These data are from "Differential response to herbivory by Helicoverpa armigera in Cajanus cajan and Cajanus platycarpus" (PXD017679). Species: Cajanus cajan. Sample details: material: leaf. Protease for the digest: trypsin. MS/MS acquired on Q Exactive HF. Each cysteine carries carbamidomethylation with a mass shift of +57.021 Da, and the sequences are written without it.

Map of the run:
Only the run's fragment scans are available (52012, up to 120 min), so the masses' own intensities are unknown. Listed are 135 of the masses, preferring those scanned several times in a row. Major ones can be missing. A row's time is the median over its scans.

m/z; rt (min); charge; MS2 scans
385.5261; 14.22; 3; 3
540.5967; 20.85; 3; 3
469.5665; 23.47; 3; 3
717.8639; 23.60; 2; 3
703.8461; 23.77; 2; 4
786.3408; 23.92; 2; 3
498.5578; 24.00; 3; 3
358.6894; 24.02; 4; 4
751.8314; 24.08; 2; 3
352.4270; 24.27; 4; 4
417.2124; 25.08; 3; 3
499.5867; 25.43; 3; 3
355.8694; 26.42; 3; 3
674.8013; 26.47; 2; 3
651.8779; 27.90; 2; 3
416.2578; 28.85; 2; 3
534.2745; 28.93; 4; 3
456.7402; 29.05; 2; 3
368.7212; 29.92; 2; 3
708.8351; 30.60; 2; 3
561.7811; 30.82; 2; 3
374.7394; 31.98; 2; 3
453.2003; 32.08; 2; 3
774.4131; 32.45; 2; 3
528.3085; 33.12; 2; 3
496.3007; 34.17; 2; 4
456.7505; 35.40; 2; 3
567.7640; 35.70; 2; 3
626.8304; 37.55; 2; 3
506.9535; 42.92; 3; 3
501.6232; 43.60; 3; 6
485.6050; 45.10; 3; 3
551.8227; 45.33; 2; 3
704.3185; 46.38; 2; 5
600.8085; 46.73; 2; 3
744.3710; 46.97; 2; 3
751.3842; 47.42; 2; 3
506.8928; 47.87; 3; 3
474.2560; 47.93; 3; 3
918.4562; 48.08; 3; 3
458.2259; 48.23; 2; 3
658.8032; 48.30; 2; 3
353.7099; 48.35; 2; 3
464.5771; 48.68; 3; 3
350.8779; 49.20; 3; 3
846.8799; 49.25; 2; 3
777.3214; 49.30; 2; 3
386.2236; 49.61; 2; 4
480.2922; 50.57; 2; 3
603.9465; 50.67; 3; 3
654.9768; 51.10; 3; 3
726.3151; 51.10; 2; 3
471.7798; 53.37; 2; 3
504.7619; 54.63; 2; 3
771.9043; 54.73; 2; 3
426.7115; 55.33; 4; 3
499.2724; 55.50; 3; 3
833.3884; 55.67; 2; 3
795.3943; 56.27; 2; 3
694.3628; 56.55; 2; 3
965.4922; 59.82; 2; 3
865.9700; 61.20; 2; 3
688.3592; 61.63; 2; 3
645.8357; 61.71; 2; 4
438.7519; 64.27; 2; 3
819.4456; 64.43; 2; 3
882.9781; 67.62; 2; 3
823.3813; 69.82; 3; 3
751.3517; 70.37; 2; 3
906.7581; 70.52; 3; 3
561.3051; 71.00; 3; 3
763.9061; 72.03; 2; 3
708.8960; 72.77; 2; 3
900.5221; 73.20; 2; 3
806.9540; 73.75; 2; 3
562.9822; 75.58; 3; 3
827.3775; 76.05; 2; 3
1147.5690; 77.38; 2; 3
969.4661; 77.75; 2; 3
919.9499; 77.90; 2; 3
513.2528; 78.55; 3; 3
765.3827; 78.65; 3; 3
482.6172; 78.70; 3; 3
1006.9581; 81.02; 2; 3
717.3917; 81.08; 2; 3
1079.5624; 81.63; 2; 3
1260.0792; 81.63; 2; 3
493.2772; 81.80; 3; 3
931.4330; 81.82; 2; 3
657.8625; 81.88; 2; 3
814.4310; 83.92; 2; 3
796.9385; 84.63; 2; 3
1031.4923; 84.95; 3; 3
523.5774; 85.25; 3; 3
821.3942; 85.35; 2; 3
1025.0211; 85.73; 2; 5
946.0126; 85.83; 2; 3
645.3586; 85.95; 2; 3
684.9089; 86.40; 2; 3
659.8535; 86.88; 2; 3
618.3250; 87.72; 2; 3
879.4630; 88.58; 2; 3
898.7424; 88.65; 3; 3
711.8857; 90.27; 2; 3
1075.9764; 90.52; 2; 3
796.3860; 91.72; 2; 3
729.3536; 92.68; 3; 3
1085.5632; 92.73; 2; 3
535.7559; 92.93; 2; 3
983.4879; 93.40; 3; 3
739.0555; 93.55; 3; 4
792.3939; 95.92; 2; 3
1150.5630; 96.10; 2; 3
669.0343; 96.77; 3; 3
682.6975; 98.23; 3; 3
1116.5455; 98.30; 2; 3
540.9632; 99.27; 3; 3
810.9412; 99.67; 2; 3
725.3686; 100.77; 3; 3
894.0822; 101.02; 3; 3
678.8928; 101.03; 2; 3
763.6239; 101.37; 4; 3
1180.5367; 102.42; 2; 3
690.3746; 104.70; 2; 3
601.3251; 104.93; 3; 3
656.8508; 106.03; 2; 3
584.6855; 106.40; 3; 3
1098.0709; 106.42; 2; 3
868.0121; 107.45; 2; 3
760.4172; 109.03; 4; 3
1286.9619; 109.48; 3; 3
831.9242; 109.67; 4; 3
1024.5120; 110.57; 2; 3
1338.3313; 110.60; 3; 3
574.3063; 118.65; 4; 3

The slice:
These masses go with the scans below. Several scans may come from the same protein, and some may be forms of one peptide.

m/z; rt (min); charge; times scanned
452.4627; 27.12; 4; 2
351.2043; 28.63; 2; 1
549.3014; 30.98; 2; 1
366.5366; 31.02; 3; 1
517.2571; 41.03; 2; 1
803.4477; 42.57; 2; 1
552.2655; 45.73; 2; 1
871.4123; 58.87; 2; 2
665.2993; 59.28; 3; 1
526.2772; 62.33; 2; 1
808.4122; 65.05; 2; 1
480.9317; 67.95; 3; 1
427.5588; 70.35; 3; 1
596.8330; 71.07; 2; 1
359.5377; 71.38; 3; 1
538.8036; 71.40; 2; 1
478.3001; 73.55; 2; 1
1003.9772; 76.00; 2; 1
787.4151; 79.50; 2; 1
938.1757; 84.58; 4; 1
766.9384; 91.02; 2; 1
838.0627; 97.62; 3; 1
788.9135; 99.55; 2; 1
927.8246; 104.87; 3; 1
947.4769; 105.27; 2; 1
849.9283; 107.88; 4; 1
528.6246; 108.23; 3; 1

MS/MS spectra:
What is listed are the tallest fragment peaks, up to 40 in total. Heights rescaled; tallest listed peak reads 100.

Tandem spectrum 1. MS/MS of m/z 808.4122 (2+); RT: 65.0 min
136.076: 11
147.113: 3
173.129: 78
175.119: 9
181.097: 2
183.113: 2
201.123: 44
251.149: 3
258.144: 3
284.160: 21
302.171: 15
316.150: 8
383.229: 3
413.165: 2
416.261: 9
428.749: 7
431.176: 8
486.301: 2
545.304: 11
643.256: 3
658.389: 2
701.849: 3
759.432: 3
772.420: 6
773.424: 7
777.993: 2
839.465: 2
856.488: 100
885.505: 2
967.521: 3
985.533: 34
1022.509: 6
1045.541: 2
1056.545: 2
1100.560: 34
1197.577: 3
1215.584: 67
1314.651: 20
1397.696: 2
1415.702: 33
Fragment annotation: y1 +R = 175.119, y3 +QL = 416.261, y4 +E = 545.304, y5 +I = 658.389, y6 +T = 759.432, y7 +P = 856.488, y7 2+ = 428.749, y8 +E = 985.533, y9 +D = 1100.560, y10 +D = 1215.584, y11 +V = 1314.651, y12 +T = 1415.702, b2 +TV = 201.123, b3 +T = 302.171, y7-NH3 = 839.465, y8-H2O = 967.521, y10-H2O = 1197.577, y12-H2O = 1397.696, b2-H2O = 183.113, b3-H2O = 284.160, b4-H2O = 383.229, a2 = 173.129, TVD internal = 316.150, TVDD internal = 431.176
Best hit: TVTVDDEPTIEQLR
Confidence: 0.99

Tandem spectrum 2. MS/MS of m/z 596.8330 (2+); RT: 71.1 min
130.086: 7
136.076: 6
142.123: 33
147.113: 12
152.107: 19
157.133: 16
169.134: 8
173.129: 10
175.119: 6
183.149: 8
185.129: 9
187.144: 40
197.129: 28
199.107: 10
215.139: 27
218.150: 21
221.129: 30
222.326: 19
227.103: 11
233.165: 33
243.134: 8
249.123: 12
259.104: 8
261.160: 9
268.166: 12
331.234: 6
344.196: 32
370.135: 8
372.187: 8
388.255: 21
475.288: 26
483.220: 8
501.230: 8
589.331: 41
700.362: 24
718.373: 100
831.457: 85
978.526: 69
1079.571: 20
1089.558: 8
Fragment annotation: y1 +K = 147.113, y2 +A = 218.150, y3 +L = 331.234, y4 +G = 388.255, y6 +NS = 589.331, y8 +LE = 831.457, y9 +F = 978.526, y10 +T = 1079.571, b2 +LT = 215.139, b4 +FL = 475.288, b6 +EN = 718.373, y1-NH3 = 130.086, b2-H2O = 197.129, b3-H2O = 344.196, b6-H2O = 700.362, a2 = 187.144, LA-CO internal = 157.133, LA internal = 185.129, TF-CO internal = 221.129, FL-CO internal = 233.165, LE internal = 243.134, TF internal = 249.123, NSG internal = 259.104, FL internal = 261.160, NSGL internal = 372.187
Best hit: LTFLENSGLAK
Confidence: 0.99

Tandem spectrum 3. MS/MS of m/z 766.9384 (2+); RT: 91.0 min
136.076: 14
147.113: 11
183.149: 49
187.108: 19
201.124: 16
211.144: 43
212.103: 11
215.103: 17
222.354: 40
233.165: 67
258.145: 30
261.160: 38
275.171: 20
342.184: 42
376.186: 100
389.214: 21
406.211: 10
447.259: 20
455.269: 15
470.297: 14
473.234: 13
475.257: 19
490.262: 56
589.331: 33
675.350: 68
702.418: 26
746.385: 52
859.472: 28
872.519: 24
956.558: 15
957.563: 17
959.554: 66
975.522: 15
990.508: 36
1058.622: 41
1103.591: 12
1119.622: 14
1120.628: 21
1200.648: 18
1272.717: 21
Fragment annotation: y1 +K = 147.113, y2 +Q = 275.171, y3 +N = 389.214, y4 +T = 490.262, y5 +V = 589.331, y6 +I = 702.418, y8 +GI = 872.519, y9 +S = 959.554, y10 +V = 1058.622, y12 +DV = 1272.717, b2 +FL = 261.160, b3 +D = 376.186, b4 +V = 475.257, y2-NH3 = 258.145, y4-NH3 = 473.234, a2 = 233.165, a4 = 447.259, VS internal = 187.108, DV internal = 215.103
Best hit: FLDVVSGIIVTNQK
Confidence: 0.99
Likely co-fragmented peptide: ISMPIMIAPTAMQK [z=2] - b2 = 201.124, y3 = 406.211, y6 = 675.350, y7 = 746.385, y8 = 859.472, y9 = 990.508, y10 = 1103.591, y11 = 1200.648

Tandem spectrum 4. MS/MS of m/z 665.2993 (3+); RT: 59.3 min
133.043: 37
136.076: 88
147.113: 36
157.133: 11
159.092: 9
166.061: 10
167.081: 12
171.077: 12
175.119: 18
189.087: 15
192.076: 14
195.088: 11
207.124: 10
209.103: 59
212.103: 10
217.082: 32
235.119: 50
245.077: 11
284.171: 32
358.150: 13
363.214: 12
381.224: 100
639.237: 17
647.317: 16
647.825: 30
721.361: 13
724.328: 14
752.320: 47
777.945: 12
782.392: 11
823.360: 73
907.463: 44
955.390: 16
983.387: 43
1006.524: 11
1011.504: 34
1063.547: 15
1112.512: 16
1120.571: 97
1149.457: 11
Fragment annotation: nothing assigned
Best hit: unassigned

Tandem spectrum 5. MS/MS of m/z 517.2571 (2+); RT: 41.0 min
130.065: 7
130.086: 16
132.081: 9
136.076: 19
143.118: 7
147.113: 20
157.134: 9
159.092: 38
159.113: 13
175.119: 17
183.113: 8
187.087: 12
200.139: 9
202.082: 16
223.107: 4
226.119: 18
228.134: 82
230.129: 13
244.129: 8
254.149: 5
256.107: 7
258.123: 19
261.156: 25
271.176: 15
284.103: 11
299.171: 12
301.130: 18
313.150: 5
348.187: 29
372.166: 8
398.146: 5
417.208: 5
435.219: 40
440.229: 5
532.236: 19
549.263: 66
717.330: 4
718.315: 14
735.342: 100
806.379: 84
Fragment annotation: y1 +K = 147.113, y2 +N = 261.156, y3 +S = 348.187, y4 +S = 435.219, y5 +N = 549.263, y6 +W = 735.342, y7 +A = 806.379, b3 +GGL = 228.134, b4 +A = 299.171, y1-NH3 = 130.086, y2-NH3 = 244.129, y4-H2O = 417.208, y5-NH3 = 532.236, y6-H2O = 717.330, y6-NH3 = 718.315, a3 = 200.139, a4 = 271.176, NS internal = 202.082, AW-CO internal = 230.129, AW internal = 258.123, WN internal = 301.130, AWN internal = 372.166, imm(W) = 159.092
Best hit: GGLAWNSSNK
Confidence: 0.99

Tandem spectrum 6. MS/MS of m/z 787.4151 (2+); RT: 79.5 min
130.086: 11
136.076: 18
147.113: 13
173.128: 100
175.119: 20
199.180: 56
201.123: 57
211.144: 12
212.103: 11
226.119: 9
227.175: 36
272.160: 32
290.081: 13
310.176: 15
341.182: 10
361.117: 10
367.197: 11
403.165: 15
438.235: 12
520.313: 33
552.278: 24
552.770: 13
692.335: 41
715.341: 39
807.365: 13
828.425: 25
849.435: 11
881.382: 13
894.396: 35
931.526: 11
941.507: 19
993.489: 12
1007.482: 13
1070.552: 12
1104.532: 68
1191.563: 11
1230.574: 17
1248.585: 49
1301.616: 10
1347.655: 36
Fragment annotation: y1 +R = 175.119, y6 = 692.335, y7 +D = 807.365, y8 +S = 894.396, y9 +L = 1007.482, y10 +P = 1104.532, y10 2+ = 552.770, y11 +S = 1191.563, y12 +G = 1248.585, y13 +V = 1347.655, b2 +LI = 227.175, y12-H2O = 1230.574, a2 = 199.180, PL internal = 211.144, VGSP internal = 341.182
Best hit: LIVGSPLSDGTFPDR
Confidence: 0.99
Likely co-fragmented peptide: SLAACELLYNAGYK [z=2] - y1 = 147.113, b2 = 201.123, b3 = 272.160, y2 = 310.176, y3 = 367.197, y4 = 438.235, y5 = 552.278, y6 = 715.341, y7 = 828.425, y8 = 941.507, y9 = 1070.552, y11 = 1301.616

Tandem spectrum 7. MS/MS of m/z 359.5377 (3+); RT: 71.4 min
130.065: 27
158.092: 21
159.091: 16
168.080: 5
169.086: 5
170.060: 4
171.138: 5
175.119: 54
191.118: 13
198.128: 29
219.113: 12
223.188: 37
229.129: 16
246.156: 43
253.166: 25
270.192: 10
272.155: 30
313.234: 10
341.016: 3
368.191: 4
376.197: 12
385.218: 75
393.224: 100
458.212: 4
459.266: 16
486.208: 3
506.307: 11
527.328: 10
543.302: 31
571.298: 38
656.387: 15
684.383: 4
Fragment annotation: y1 +R = 175.119, y2 +A = 246.156, y3 +F = 393.224, y4 +L = 506.307, b2 +LR = 270.192, b3 +D = 385.218, b4 +W = 571.298, b5 +L = 684.383, y1-NH3 = 158.092, y2-NH3 = 229.129, y3-NH3 = 376.197, b2-NH3 = 253.166, b3-NH3 = 368.191, a4 = 543.302, a5 = 656.387, FA-CO internal = 191.118, FA internal = 219.113, RDW internal = 458.212, imm(W) = 159.091
Best hit: LRDWLFAR
Confidence: 0.99

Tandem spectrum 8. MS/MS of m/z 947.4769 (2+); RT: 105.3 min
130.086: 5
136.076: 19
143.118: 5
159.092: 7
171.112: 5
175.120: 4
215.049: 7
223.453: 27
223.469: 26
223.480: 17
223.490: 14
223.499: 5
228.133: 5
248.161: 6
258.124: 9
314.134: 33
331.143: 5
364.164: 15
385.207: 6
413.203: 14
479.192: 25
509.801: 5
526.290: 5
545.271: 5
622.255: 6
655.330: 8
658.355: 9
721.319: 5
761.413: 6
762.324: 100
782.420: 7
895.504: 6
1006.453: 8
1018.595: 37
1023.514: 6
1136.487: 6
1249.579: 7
Fragment annotation: nothing assigned
Best hit: no reliable match

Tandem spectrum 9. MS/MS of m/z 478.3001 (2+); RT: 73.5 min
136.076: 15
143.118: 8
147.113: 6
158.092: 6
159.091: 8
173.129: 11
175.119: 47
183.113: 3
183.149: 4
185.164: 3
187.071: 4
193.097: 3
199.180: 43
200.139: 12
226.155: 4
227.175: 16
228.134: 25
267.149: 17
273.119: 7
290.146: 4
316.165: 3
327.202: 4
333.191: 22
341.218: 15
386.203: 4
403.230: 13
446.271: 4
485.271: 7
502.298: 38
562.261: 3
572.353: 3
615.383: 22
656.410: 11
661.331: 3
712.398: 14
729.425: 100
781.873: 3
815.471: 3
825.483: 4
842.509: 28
Fragment annotation: y1 +R = 175.119, y2 +D = 290.146, y3 +L = 403.230, y4 +V = 502.298, y5 +I = 615.383, y6 +N = 729.425, y7 +L = 842.509, b2 +IL = 227.175, b3 +N = 341.218, y1-NH3 = 158.092, y2-NH3 = 273.119, y3-NH3 = 386.203, y4-NH3 = 485.271, y6-NH3 = 712.398, y7-NH3 = 825.483, a2 = 199.180, LN-CO internal = 200.139, LN internal = 228.134, NIV internal = 327.202
Best hit: ILNIVLDR
Confidence: 0.99

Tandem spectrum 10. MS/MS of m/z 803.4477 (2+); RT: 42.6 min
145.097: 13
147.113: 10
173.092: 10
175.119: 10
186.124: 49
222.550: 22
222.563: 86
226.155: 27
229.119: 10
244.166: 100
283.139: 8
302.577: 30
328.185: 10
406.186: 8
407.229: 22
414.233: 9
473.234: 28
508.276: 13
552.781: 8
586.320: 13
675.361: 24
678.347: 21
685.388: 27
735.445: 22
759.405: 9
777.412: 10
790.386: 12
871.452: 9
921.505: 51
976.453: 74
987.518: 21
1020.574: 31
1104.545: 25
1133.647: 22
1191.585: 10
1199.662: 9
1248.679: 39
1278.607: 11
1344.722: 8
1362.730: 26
Fragment annotation: y1 +K = 147.113, y2 +P = 244.166, y3 +Y = 407.229, y4 +T = 508.276, y6 +KV = 735.445, y8 +AD = 921.505, y9 +V = 1020.574, y10 +L = 1133.647, y11 +D = 1248.679, b2 +TA = 173.092, b5 +GKD = 473.234, b6 +L = 586.320, b7 +V = 685.388, b9 +AD = 871.452, b12 +KVT = 1199.662, b13 +Y = 1362.730, y2-H2O = 226.155, b13-H2O = 1344.722, a2 = 145.097, GK internal = 186.124, DL internal = 229.119, DLV internal = 328.185, GKDL internal = 414.233
Best hit: TAGKDLVADKVTYPK
Confidence: 0.99

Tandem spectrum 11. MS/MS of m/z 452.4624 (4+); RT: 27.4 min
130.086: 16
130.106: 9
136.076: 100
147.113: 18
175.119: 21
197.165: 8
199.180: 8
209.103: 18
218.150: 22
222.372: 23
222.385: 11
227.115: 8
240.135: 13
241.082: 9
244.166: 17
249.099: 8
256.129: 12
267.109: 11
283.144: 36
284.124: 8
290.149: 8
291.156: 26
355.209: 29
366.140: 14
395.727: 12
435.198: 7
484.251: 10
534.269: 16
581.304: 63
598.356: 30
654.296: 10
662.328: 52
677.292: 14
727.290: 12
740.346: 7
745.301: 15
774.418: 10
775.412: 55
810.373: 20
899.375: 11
Fragment annotation: nothing assigned
Best hit: unidentified

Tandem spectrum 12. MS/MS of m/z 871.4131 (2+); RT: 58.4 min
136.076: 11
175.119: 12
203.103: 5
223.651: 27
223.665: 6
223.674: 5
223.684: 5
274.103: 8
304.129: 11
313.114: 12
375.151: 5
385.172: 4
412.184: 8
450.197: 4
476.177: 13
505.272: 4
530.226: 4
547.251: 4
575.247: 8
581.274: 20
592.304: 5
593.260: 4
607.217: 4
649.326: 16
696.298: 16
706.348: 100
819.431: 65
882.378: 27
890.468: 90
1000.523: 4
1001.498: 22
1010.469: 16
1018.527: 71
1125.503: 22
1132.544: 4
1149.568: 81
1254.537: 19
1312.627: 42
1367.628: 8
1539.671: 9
Fragment annotation: y1 +R = 175.119, y4 +TQT = 505.272, y5 +S = 592.304, y6 +G = 649.326, y7 +G = 706.348, y8 +L = 819.431, y9 +A = 890.468, y10 +Q = 1018.527, y11 +M = 1149.568, y12 +Y = 1312.627, b6 = 593.260, y10-H2O = 1000.523, y10-NH3 = 1001.498, y11-NH3 = 1132.544, b5-H2O = 412.184, b6-H2O = 575.247, DGT internal = 274.103, imm(Y) = 136.076
Best hit: VGDGTYMQALGGSTQTR
Confidence: 0.99
Likely co-fragmented peptide: TTGDIEDKWDSMTSR [z=2] - b2 = 203.103, b4 = 375.151, y5 = 581.274, y6 = 696.298, y7 = 882.378, y8 = 1010.469, y9 = 1125.503, y10 = 1254.537, y11 = 1367.628, y13 = 1539.671

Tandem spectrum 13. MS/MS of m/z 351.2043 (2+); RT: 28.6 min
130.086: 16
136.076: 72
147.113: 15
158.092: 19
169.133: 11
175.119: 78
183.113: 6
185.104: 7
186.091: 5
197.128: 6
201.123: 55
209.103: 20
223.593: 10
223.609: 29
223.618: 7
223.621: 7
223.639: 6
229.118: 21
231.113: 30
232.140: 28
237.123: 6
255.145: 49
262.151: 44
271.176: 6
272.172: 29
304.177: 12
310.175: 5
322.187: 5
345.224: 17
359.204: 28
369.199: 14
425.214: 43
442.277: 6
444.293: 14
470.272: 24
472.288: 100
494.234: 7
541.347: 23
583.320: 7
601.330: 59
Fragment annotation: nothing assigned
Best hit: unidentified

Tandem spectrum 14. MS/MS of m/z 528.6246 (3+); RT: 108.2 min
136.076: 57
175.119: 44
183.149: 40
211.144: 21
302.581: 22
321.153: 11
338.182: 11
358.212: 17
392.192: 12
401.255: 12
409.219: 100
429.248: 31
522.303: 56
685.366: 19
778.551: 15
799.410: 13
Fragment annotation: y1 +R = 175.119, y2 +Y = 338.182, y3 +A = 409.219, y4 +I = 522.303, y5 +Y = 685.366, y6 +N = 799.410, y2-NH3 = 321.153, y3-NH3 = 392.192, PL-CO internal = 183.149, PL internal = 211.144, PLF internal = 358.212, APLF internal = 429.248, imm(Y) = 136.076
Best hit: AAPLFALTNYIAYR
Confidence: 0.90

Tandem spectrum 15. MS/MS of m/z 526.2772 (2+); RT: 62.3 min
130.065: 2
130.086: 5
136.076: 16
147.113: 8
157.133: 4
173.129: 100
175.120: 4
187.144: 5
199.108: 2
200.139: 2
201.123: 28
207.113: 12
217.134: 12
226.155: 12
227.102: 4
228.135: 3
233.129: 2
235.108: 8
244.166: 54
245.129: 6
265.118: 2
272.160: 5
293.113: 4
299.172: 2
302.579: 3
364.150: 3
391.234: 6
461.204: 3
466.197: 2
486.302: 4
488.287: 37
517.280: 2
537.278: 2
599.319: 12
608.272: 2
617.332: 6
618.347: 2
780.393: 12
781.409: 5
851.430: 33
Fragment annotation: y1 +K = 147.113, y2 +P = 244.166, y3 +F = 391.234, y4 +P = 488.287, y5 +E = 617.332, y6 +Y = 780.393, y7 +A = 851.430, b2 +SL = 201.123, b3 +A = 272.160, y1-NH3 = 130.086, y2-H2O = 226.155, y5-H2O = 599.319, a2 = 173.129, EP-CO internal = 199.108, AY-CO internal = 207.113, PF-CO internal = 217.134, EP internal = 227.102, AY internal = 235.108, PF internal = 245.129, YE-CO internal = 265.118, YE internal = 293.113, AYE internal = 364.150, AYEP internal = 461.204, imm(Y) = 136.076
Best hit: SLAYEPFPK
Confidence: 0.99

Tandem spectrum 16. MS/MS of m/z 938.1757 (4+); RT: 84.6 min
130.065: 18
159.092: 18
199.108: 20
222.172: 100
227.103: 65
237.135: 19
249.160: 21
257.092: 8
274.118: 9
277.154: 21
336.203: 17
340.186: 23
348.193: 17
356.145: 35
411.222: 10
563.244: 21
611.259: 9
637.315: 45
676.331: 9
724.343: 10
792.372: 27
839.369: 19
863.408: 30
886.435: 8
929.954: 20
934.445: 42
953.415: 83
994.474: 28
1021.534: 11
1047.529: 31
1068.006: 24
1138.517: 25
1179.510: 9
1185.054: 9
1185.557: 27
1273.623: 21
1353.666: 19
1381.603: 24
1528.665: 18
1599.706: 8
Fragment annotation: y13 = 1353.666, y17 2+ = 886.435, y18 2+ +S = 929.954, y19 2+ +E = 994.474, y20 2+ +F = 1068.006, y22 2+ +SF = 1185.054, b2 +VH = 237.135, b3 +V = 336.203, b5 +CD = 611.259, b6 +I = 724.343, b7 +D = 839.369, b8 +N = 953.415, b10 +PE = 1179.510, PEE internal = 356.145, y22 2+ M+1 = 1185.557
Best hit: VHVCDIDNPEEASFFESFEAAHTSHGLSSSIAEK selected as M+2
Confidence: 0.90

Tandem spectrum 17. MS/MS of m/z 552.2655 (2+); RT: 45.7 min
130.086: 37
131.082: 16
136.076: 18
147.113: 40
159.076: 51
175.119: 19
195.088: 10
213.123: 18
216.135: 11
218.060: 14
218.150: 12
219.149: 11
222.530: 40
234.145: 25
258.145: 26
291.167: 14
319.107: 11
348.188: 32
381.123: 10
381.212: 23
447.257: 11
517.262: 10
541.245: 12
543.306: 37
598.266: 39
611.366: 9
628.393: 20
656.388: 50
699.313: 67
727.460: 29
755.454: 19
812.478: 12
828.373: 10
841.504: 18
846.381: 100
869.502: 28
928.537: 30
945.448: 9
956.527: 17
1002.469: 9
Fragment annotation: y1 +K = 147.113, y2 +A = 218.150, y3 +Y = 381.212, y4 +C = 541.245, y5 +G = 598.266, y6 +T = 699.313, y7 +F = 846.381, y8 +V = 945.448, y9 +G = 1002.469, b2 +TG = 159.076, b3 +V = 258.145, y1-NH3 = 130.086, y7-H2O = 828.373, a2 = 131.082, GC internal = 218.060, TGC internal = 319.107, GCY internal = 381.123, imm(Y) = 136.076
Best hit: TGVFTGCYAK
Confidence: 0.99
Likely co-fragmented peptide: RPFAAIVGGSK [z=2] - y2 = 234.145, y3 = 291.167, y4 = 348.188, y5 = 447.257, b5 = 543.306, b6 = 656.388, b7 = 755.454, b8 = 812.478, b9 = 869.502, b10 = 956.527

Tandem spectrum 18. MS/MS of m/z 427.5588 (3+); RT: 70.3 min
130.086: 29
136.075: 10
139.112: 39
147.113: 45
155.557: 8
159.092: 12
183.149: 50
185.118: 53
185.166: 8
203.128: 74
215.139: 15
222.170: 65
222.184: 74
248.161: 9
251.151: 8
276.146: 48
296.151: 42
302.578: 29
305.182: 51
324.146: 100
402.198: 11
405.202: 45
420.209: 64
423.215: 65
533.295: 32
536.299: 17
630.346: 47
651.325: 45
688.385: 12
Fragment annotation: y1 +K = 147.113, y2 +T = 248.161, y3 +G = 305.182, y4 +D = 420.209, y5 +I = 533.295, y6 +P = 630.346, b2 +HW = 324.146, b3 +V = 423.215, b4 +L = 536.299, b5 +D = 651.325, y1-NH3 = 130.086, y4-H2O = 402.198, b3-H2O = 405.202, a2 = 296.151, imm(W) = 159.092
Best hit: HWVLDPIDGTK
Confidence: 0.99

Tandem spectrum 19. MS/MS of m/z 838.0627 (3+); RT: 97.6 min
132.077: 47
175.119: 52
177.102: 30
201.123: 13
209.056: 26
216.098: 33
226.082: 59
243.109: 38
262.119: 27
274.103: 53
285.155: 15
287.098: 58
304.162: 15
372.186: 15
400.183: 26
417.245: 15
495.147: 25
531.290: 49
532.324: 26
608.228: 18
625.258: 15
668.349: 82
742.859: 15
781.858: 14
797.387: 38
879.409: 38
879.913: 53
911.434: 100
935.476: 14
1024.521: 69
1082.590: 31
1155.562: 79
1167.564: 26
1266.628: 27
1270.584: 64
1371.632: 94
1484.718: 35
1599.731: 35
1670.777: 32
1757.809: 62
Fragment annotation: y1 +R = 175.119, y2 +E = 304.162, y3 +L = 417.245, y4 +N = 531.290, y5 +H = 668.349, y6 +E = 797.387, y7 +N = 911.434, y8 +L = 1024.521, y9 +M = 1155.562, y10 +D = 1270.584, y11 +T = 1371.632, y12 +L = 1484.718, y12 2+ = 742.859, y13 +D = 1599.731, y14 +A = 1670.777, y15 +S = 1757.809, y15 2+ = 879.409, b2 +NQ = 243.109, b2-NH3 = 226.082, b6-NH3 = 625.258, IS internal = 201.123, SAD internal = 274.103, GNL internal = 285.155, DGN internal = 287.098, DGNL internal = 400.183, y15 2+ M+1 = 879.913
Best hit: NQDGNLISADLTDMLNEHNLER
Confidence: 0.99

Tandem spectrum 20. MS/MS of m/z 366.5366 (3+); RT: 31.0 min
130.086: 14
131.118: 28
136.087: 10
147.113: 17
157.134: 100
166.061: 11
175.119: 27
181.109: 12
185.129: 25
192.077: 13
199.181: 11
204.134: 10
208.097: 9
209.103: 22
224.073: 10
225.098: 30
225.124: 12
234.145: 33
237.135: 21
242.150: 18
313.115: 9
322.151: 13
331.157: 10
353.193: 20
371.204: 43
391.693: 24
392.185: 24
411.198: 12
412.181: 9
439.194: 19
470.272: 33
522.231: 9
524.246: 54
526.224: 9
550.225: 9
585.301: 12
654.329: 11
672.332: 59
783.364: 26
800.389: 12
Fragment annotation: y1 +K = 147.113, y2 +S = 234.145, y3 +H = 371.204, y4 +V = 470.272, y5 +D = 585.301, y6 +S = 672.332, y7 +Q = 800.389, b2 +AL = 185.129, y1-NH3 = 130.086, y3-H2O = 353.193, y7-NH3 = 783.364, y7-H2O 2+ = 391.693, y7-NH3 2+ = 392.185, a2 = 157.134, HS internal = 225.098, VH internal = 237.135, LQ internal = 242.150, SDVH internal = 439.194
Best hit: ALLQSDVHSK
Confidence: 0.99

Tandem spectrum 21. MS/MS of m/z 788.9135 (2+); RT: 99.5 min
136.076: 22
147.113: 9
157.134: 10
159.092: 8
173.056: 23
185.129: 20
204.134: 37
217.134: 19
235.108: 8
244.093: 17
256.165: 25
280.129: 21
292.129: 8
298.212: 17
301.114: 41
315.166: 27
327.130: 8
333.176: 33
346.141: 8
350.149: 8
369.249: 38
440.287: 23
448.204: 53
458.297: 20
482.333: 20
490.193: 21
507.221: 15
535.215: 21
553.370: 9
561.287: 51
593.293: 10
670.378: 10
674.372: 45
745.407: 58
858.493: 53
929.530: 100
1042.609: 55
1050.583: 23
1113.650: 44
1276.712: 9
Fragment annotation: y1 +K = 147.113, y2 +G = 204.134, y3 +E = 333.176, y4 +D = 448.204, y5 +L = 561.287, y6 +L = 674.372, y7 +A = 745.407, y8 +L = 858.493, y9 +A = 929.530, y10 +I = 1042.609, y11 +A = 1113.650, y12 +Y = 1276.712, b2 +GD = 173.056, b3 +Q = 301.114, b5 +YA = 535.215, y3-H2O = 315.166, a5 = 507.221, AI-CO internal = 157.134, AI internal = 185.129, YA internal = 235.108, DQ internal = 244.093, AIA internal = 256.165, QY internal = 292.129, IAL internal = 298.212, AIAL internal = 369.249, imm(Y) = 136.076
Best hit: GDQYAIALALLDEGK
Confidence: 0.99

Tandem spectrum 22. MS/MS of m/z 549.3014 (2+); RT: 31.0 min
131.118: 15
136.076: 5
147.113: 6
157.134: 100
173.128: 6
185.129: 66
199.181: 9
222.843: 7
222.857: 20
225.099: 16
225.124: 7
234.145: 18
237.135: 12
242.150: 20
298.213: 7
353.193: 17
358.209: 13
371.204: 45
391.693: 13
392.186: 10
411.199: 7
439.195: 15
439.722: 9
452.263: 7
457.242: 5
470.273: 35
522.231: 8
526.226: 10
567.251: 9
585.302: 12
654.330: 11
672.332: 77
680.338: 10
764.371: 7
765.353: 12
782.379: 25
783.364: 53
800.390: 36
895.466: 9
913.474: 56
Same neutral mass as scan 20, in a different charge state and at about the same time. Shared peaks include scan 20's b2, y1, y2, y3, y4, y5, y6 and y7.
Fragment annotation: y1 +K = 147.113, y2 +S = 234.145, y3 +H = 371.204, y4 +V = 470.273, y5 +D = 585.302, y6 +S = 672.332, y7 +Q = 800.390, y8 +L = 913.474, y8 2+ = 457.242, b2 +AL = 185.129, b3 +L = 298.213, y3-H2O = 353.193, y4-H2O = 452.263, y7-H2O = 782.379, y7-NH3 = 783.364, y7-H2O 2+ = 391.693, y7-NH3 2+ = 392.186, y8-H2O = 895.466, a2 = 157.134, HS internal = 225.099, VH internal = 237.135, LQ internal = 242.150, SDVH internal = 439.195
Best hit: ALLQSDVHSK
Confidence: 0.99

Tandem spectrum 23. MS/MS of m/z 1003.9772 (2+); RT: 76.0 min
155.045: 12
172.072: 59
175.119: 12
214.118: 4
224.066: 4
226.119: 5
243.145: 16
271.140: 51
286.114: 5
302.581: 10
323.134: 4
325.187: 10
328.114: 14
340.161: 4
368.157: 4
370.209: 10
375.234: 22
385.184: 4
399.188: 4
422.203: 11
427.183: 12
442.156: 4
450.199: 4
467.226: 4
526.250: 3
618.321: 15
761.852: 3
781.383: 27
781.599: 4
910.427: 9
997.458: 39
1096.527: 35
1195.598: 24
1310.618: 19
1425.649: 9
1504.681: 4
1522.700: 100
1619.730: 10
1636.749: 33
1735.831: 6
Fragment annotation: y1 +R = 175.119, y3 +SL = 375.234, y6 +GAD = 618.321, y7 +Y = 781.383, y9 +SE = 997.458, y11 +VV = 1195.598, y12 +D = 1310.618, y13 +D = 1425.649, y14 +P = 1522.700, y14 2+ = 761.852, y15 +N = 1636.749, b2 +GN = 172.072, b3 +V = 271.140, b4 +V = 370.209, b9 = 910.427, b11 +VS = 1096.527, y14-H2O = 1504.681, y15-NH3 = 1619.730, b2-NH3 = 155.045, b5-NH3 = 467.226, a3 = 243.145, NV internal = 214.118, PDD internal = 328.114, PDDV internal = 427.183, NPDD internal = 442.156, PDDVV internal = 526.250
Best hit: GNVVNPDDVVSEYGADSLR selected as M+1
Confidence: 0.99

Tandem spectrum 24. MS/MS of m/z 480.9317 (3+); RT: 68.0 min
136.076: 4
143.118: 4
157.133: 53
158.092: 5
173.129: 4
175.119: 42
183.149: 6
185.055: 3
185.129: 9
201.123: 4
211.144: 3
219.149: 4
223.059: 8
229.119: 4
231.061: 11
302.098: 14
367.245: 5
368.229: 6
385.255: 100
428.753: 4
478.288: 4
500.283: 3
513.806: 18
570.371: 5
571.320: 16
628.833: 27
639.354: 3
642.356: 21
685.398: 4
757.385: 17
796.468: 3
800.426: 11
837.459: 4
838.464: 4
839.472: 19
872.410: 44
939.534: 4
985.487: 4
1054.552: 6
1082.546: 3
Fragment annotation: y1 +R = 175.119, y3 +PL = 385.255, y4 +D = 500.283, y7 2+ +SLR = 428.753, y8 2+ +V = 478.288, y9 2+ +A = 513.806, y10 2+ +D = 571.320, y11 2+ +D = 628.833, b2 +AL = 185.129, y1-NH3 = 158.092, y3-H2O = 367.245, y3-NH3 = 368.229, y5-NH3 = 639.354, y7-NH3 = 839.472, a2 = 157.133, SL-CO internal = 173.129, PL-CO internal = 183.149, SL internal = 201.123, PL internal = 211.144, LD internal = 229.119, DD internal = 231.061, DDA internal = 302.098
Best hit: ALDDAVSLRDPLR
Confidence: 0.99

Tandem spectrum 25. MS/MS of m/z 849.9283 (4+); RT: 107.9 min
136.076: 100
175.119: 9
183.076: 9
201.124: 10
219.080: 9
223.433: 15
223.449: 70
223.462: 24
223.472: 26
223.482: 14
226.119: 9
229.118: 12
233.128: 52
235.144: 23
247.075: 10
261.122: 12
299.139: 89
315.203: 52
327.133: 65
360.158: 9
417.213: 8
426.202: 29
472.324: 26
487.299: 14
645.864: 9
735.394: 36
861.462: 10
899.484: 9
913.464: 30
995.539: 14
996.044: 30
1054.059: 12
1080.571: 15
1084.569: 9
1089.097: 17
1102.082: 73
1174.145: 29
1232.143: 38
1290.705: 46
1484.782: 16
Fragment annotation: y1 +R = 175.119, y4 +ILA = 472.324, y10 = 1080.571, y12 +PL = 1290.705, y14 +GH = 1484.782, y22 2+ = 1102.082, y24 2+ +PY = 1232.143, b2 +YY = 327.133, b3 +V = 426.202, a2 = 299.139, LD-CO internal = 201.124, DM-CO internal = 219.080, LD internal = 229.118, PY-CO internal = 233.128, DM internal = 247.075, PY internal = 261.122, LDM internal = 360.158, imm(Y) = 136.076
Best hit: YYVLDMFPYPSGAGLHVGHPLGYTATDILAR selected as M+2
Confidence: 0.90

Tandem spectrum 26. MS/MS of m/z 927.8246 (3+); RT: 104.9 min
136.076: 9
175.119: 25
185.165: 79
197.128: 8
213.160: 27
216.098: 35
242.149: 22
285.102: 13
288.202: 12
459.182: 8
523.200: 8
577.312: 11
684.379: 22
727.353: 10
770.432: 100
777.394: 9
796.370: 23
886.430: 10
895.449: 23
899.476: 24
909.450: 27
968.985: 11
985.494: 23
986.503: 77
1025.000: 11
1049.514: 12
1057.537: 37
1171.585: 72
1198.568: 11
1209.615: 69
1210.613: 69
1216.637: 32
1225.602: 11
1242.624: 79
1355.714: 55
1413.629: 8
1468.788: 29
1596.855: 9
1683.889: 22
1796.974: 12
Fragment annotation: y1 +R = 175.119, y2 +L = 288.202, y6 = 770.432, y7 +E = 899.476, y8 +S = 986.503, y9 +A = 1057.537, y10 +N = 1171.585, y11 +A = 1242.624, y12 +L = 1355.714, y13 +I = 1468.788, y14 +Q = 1596.855, y15 +S = 1683.889, y16 +L = 1796.974, b2 +VI = 213.160, b8 = 886.430, b9 +V = 985.494, y11-NH3 = 1225.602, a2 = 185.165, SQ internal = 216.098, QI internal = 242.149, QSNE internal = 459.182
Best hit: VISQSNEQVLSQILANASEPTFHLR
Confidence: 0.99

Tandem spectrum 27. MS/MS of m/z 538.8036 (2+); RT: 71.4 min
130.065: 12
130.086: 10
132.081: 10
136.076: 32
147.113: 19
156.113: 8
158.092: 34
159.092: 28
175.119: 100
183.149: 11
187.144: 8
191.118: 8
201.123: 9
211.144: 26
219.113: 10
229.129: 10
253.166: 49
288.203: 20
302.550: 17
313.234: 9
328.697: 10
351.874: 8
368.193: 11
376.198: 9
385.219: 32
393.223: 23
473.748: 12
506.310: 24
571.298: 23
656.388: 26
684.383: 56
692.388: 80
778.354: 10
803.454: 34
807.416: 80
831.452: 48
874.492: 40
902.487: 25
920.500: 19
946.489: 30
The same neutral mass as scan 7, in a different charge state and at about the same time. Shared peaks include that scan's b3, b4, b5, y1, y3 and y4.
Fragment annotation: y1 +R = 175.119, y3 +FA = 393.223, y4 +L = 506.310, y5 +W = 692.388, y6 +D = 807.416, b3 +LRD = 385.219, b4 +W = 571.298, b5 +L = 684.383, b6 +F = 831.452, b7 +A = 902.487, y1-NH3 = 158.092, y2-NH3 = 229.129, y3-NH3 = 376.198, y7-NH3 = 946.489, y7-NH3 2+ = 473.748, b2-NH3 = 253.166, b3-NH3 = 368.193, a5 = 656.388, a6 = 803.454, a7 = 874.492, FA-CO internal = 191.118, FA internal = 219.113, imm(W) = 159.092
Best hit: LRDWLFAR
Confidence: 0.99

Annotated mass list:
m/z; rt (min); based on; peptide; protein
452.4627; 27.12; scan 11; no label; -
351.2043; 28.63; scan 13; no label; -
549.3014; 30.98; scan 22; ALLQSDVHSK; SAL1 phosphatase (A0A151S641)
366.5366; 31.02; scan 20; ALLQSDVHSK; SAL1 phosphatase (A0A151S641)
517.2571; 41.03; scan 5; GGLAWNSSNK; ascorbate ferrireductase (transmembrane) (A0A151U6A2)
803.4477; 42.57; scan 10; TAGKDLVADKVTYPK; Geranylgeranyl pyrophosphate synthase, chloroplastic (A0A151R0C0)
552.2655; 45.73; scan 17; TGVFTGCYAK; leucine--tRNA ligase (A0A151STX5)
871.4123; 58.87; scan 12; VGDGTYMQALGGSTQTR; SAL1 phosphatase (A0A151S641)
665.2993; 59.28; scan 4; no label; -
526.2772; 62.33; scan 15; SLAYEPFPK; leucine--tRNA ligase (A0A151STX5)
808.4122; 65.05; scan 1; TVTVDDEPTIEQLR; leucine--tRNA ligase (A0A151STX5)
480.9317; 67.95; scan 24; ALDDAVSLRDPLR; Geranylgeranyl pyrophosphate synthase, chloroplastic (A0A151R0C0)
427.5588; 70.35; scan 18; HWVLDPIDGTK; SAL1 phosphatase (A0A151S641)
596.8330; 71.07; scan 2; LTFLENSGLAK; ascorbate ferrireductase (transmembrane) (A0A151U6A2)
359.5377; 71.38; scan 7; LRDWLFAR; leucine--tRNA ligase (A0A151STX5)
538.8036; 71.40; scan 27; LRDWLFAR; leucine--tRNA ligase (A0A151STX5)
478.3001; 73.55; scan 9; ILNIVLDR; leucine--tRNA ligase (A0A151STX5)
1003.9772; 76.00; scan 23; GNVVNPDDVVSEYGADSLR selected as M+1; leucine--tRNA ligase (A0A151STX5)
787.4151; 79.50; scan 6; LIVGSPLSDGTFPDR; leucine--tRNA ligase (A0A151STX5)
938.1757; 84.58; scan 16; VHVCDIDNPEEASFFESFEAAHTSHGLSSSIAEK selected as M+2; SAL1 phosphatase (A0A151S641)
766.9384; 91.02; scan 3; FLDVVSGIIVTNQK; SAL1 phosphatase (A0A151S641)
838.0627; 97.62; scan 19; NQDGNLISADLTDMLNEHNLER; leucine--tRNA ligase (A0A151STX5)
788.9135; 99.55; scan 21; GDQYAIALALLDEGK; SAL1 phosphatase (A0A151S641)
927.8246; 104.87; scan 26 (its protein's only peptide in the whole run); VISQSNEQVLSQILANASEPTFHLR; Translation initiation factor eIF2B subunit gamma (A0A151TKR9) (rests on one peptide)
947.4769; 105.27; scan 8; no label; -
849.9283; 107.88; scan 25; YYVLDMFPYPSGAGLHVGHPLGYTATDILAR selected as M+2; leucine--tRNA ligase (A0A151STX5)
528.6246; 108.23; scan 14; AAPLFALTNYIAYR; a variant or close relative of Geranylgeranyl pyrophosphate synthase, chloroplastic (A0A151R0C0)

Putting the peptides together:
- Scans 1, 6, 7, 9, 15, 17, 19, 23, 25 and 27: 9 peptides of leucine--tRNA ligase (KK1_004565, A0A151STX5). These scans cover residues 111-141, 384-393, 504-511, 673-694, 729-747, 780-808, 878-886 and 951-958 of its 966 residues.
- Scans 2 and 5: 2 peptides of ascorbate ferrireductase (transmembrane) (KK1_007502, A0A151U6A2). These scans cover residues 34-43 and 179-189 of its 229 residues.
- Scans 3, 12, 16, 18, 20, 21 and 22: 6 peptides of SAL1 phosphatase (KK1_027965, A0A151S641). These scans cover residues 154-163, 255-265, 270-284, 319-369 and 440-453 of its 473 residues.
- Scans 10, 14 and 24: 3 peptides of Geranylgeranyl pyrophosphate synthase, chloroplastic (KK1_042958, A0A151R0C0) or of its close relatives.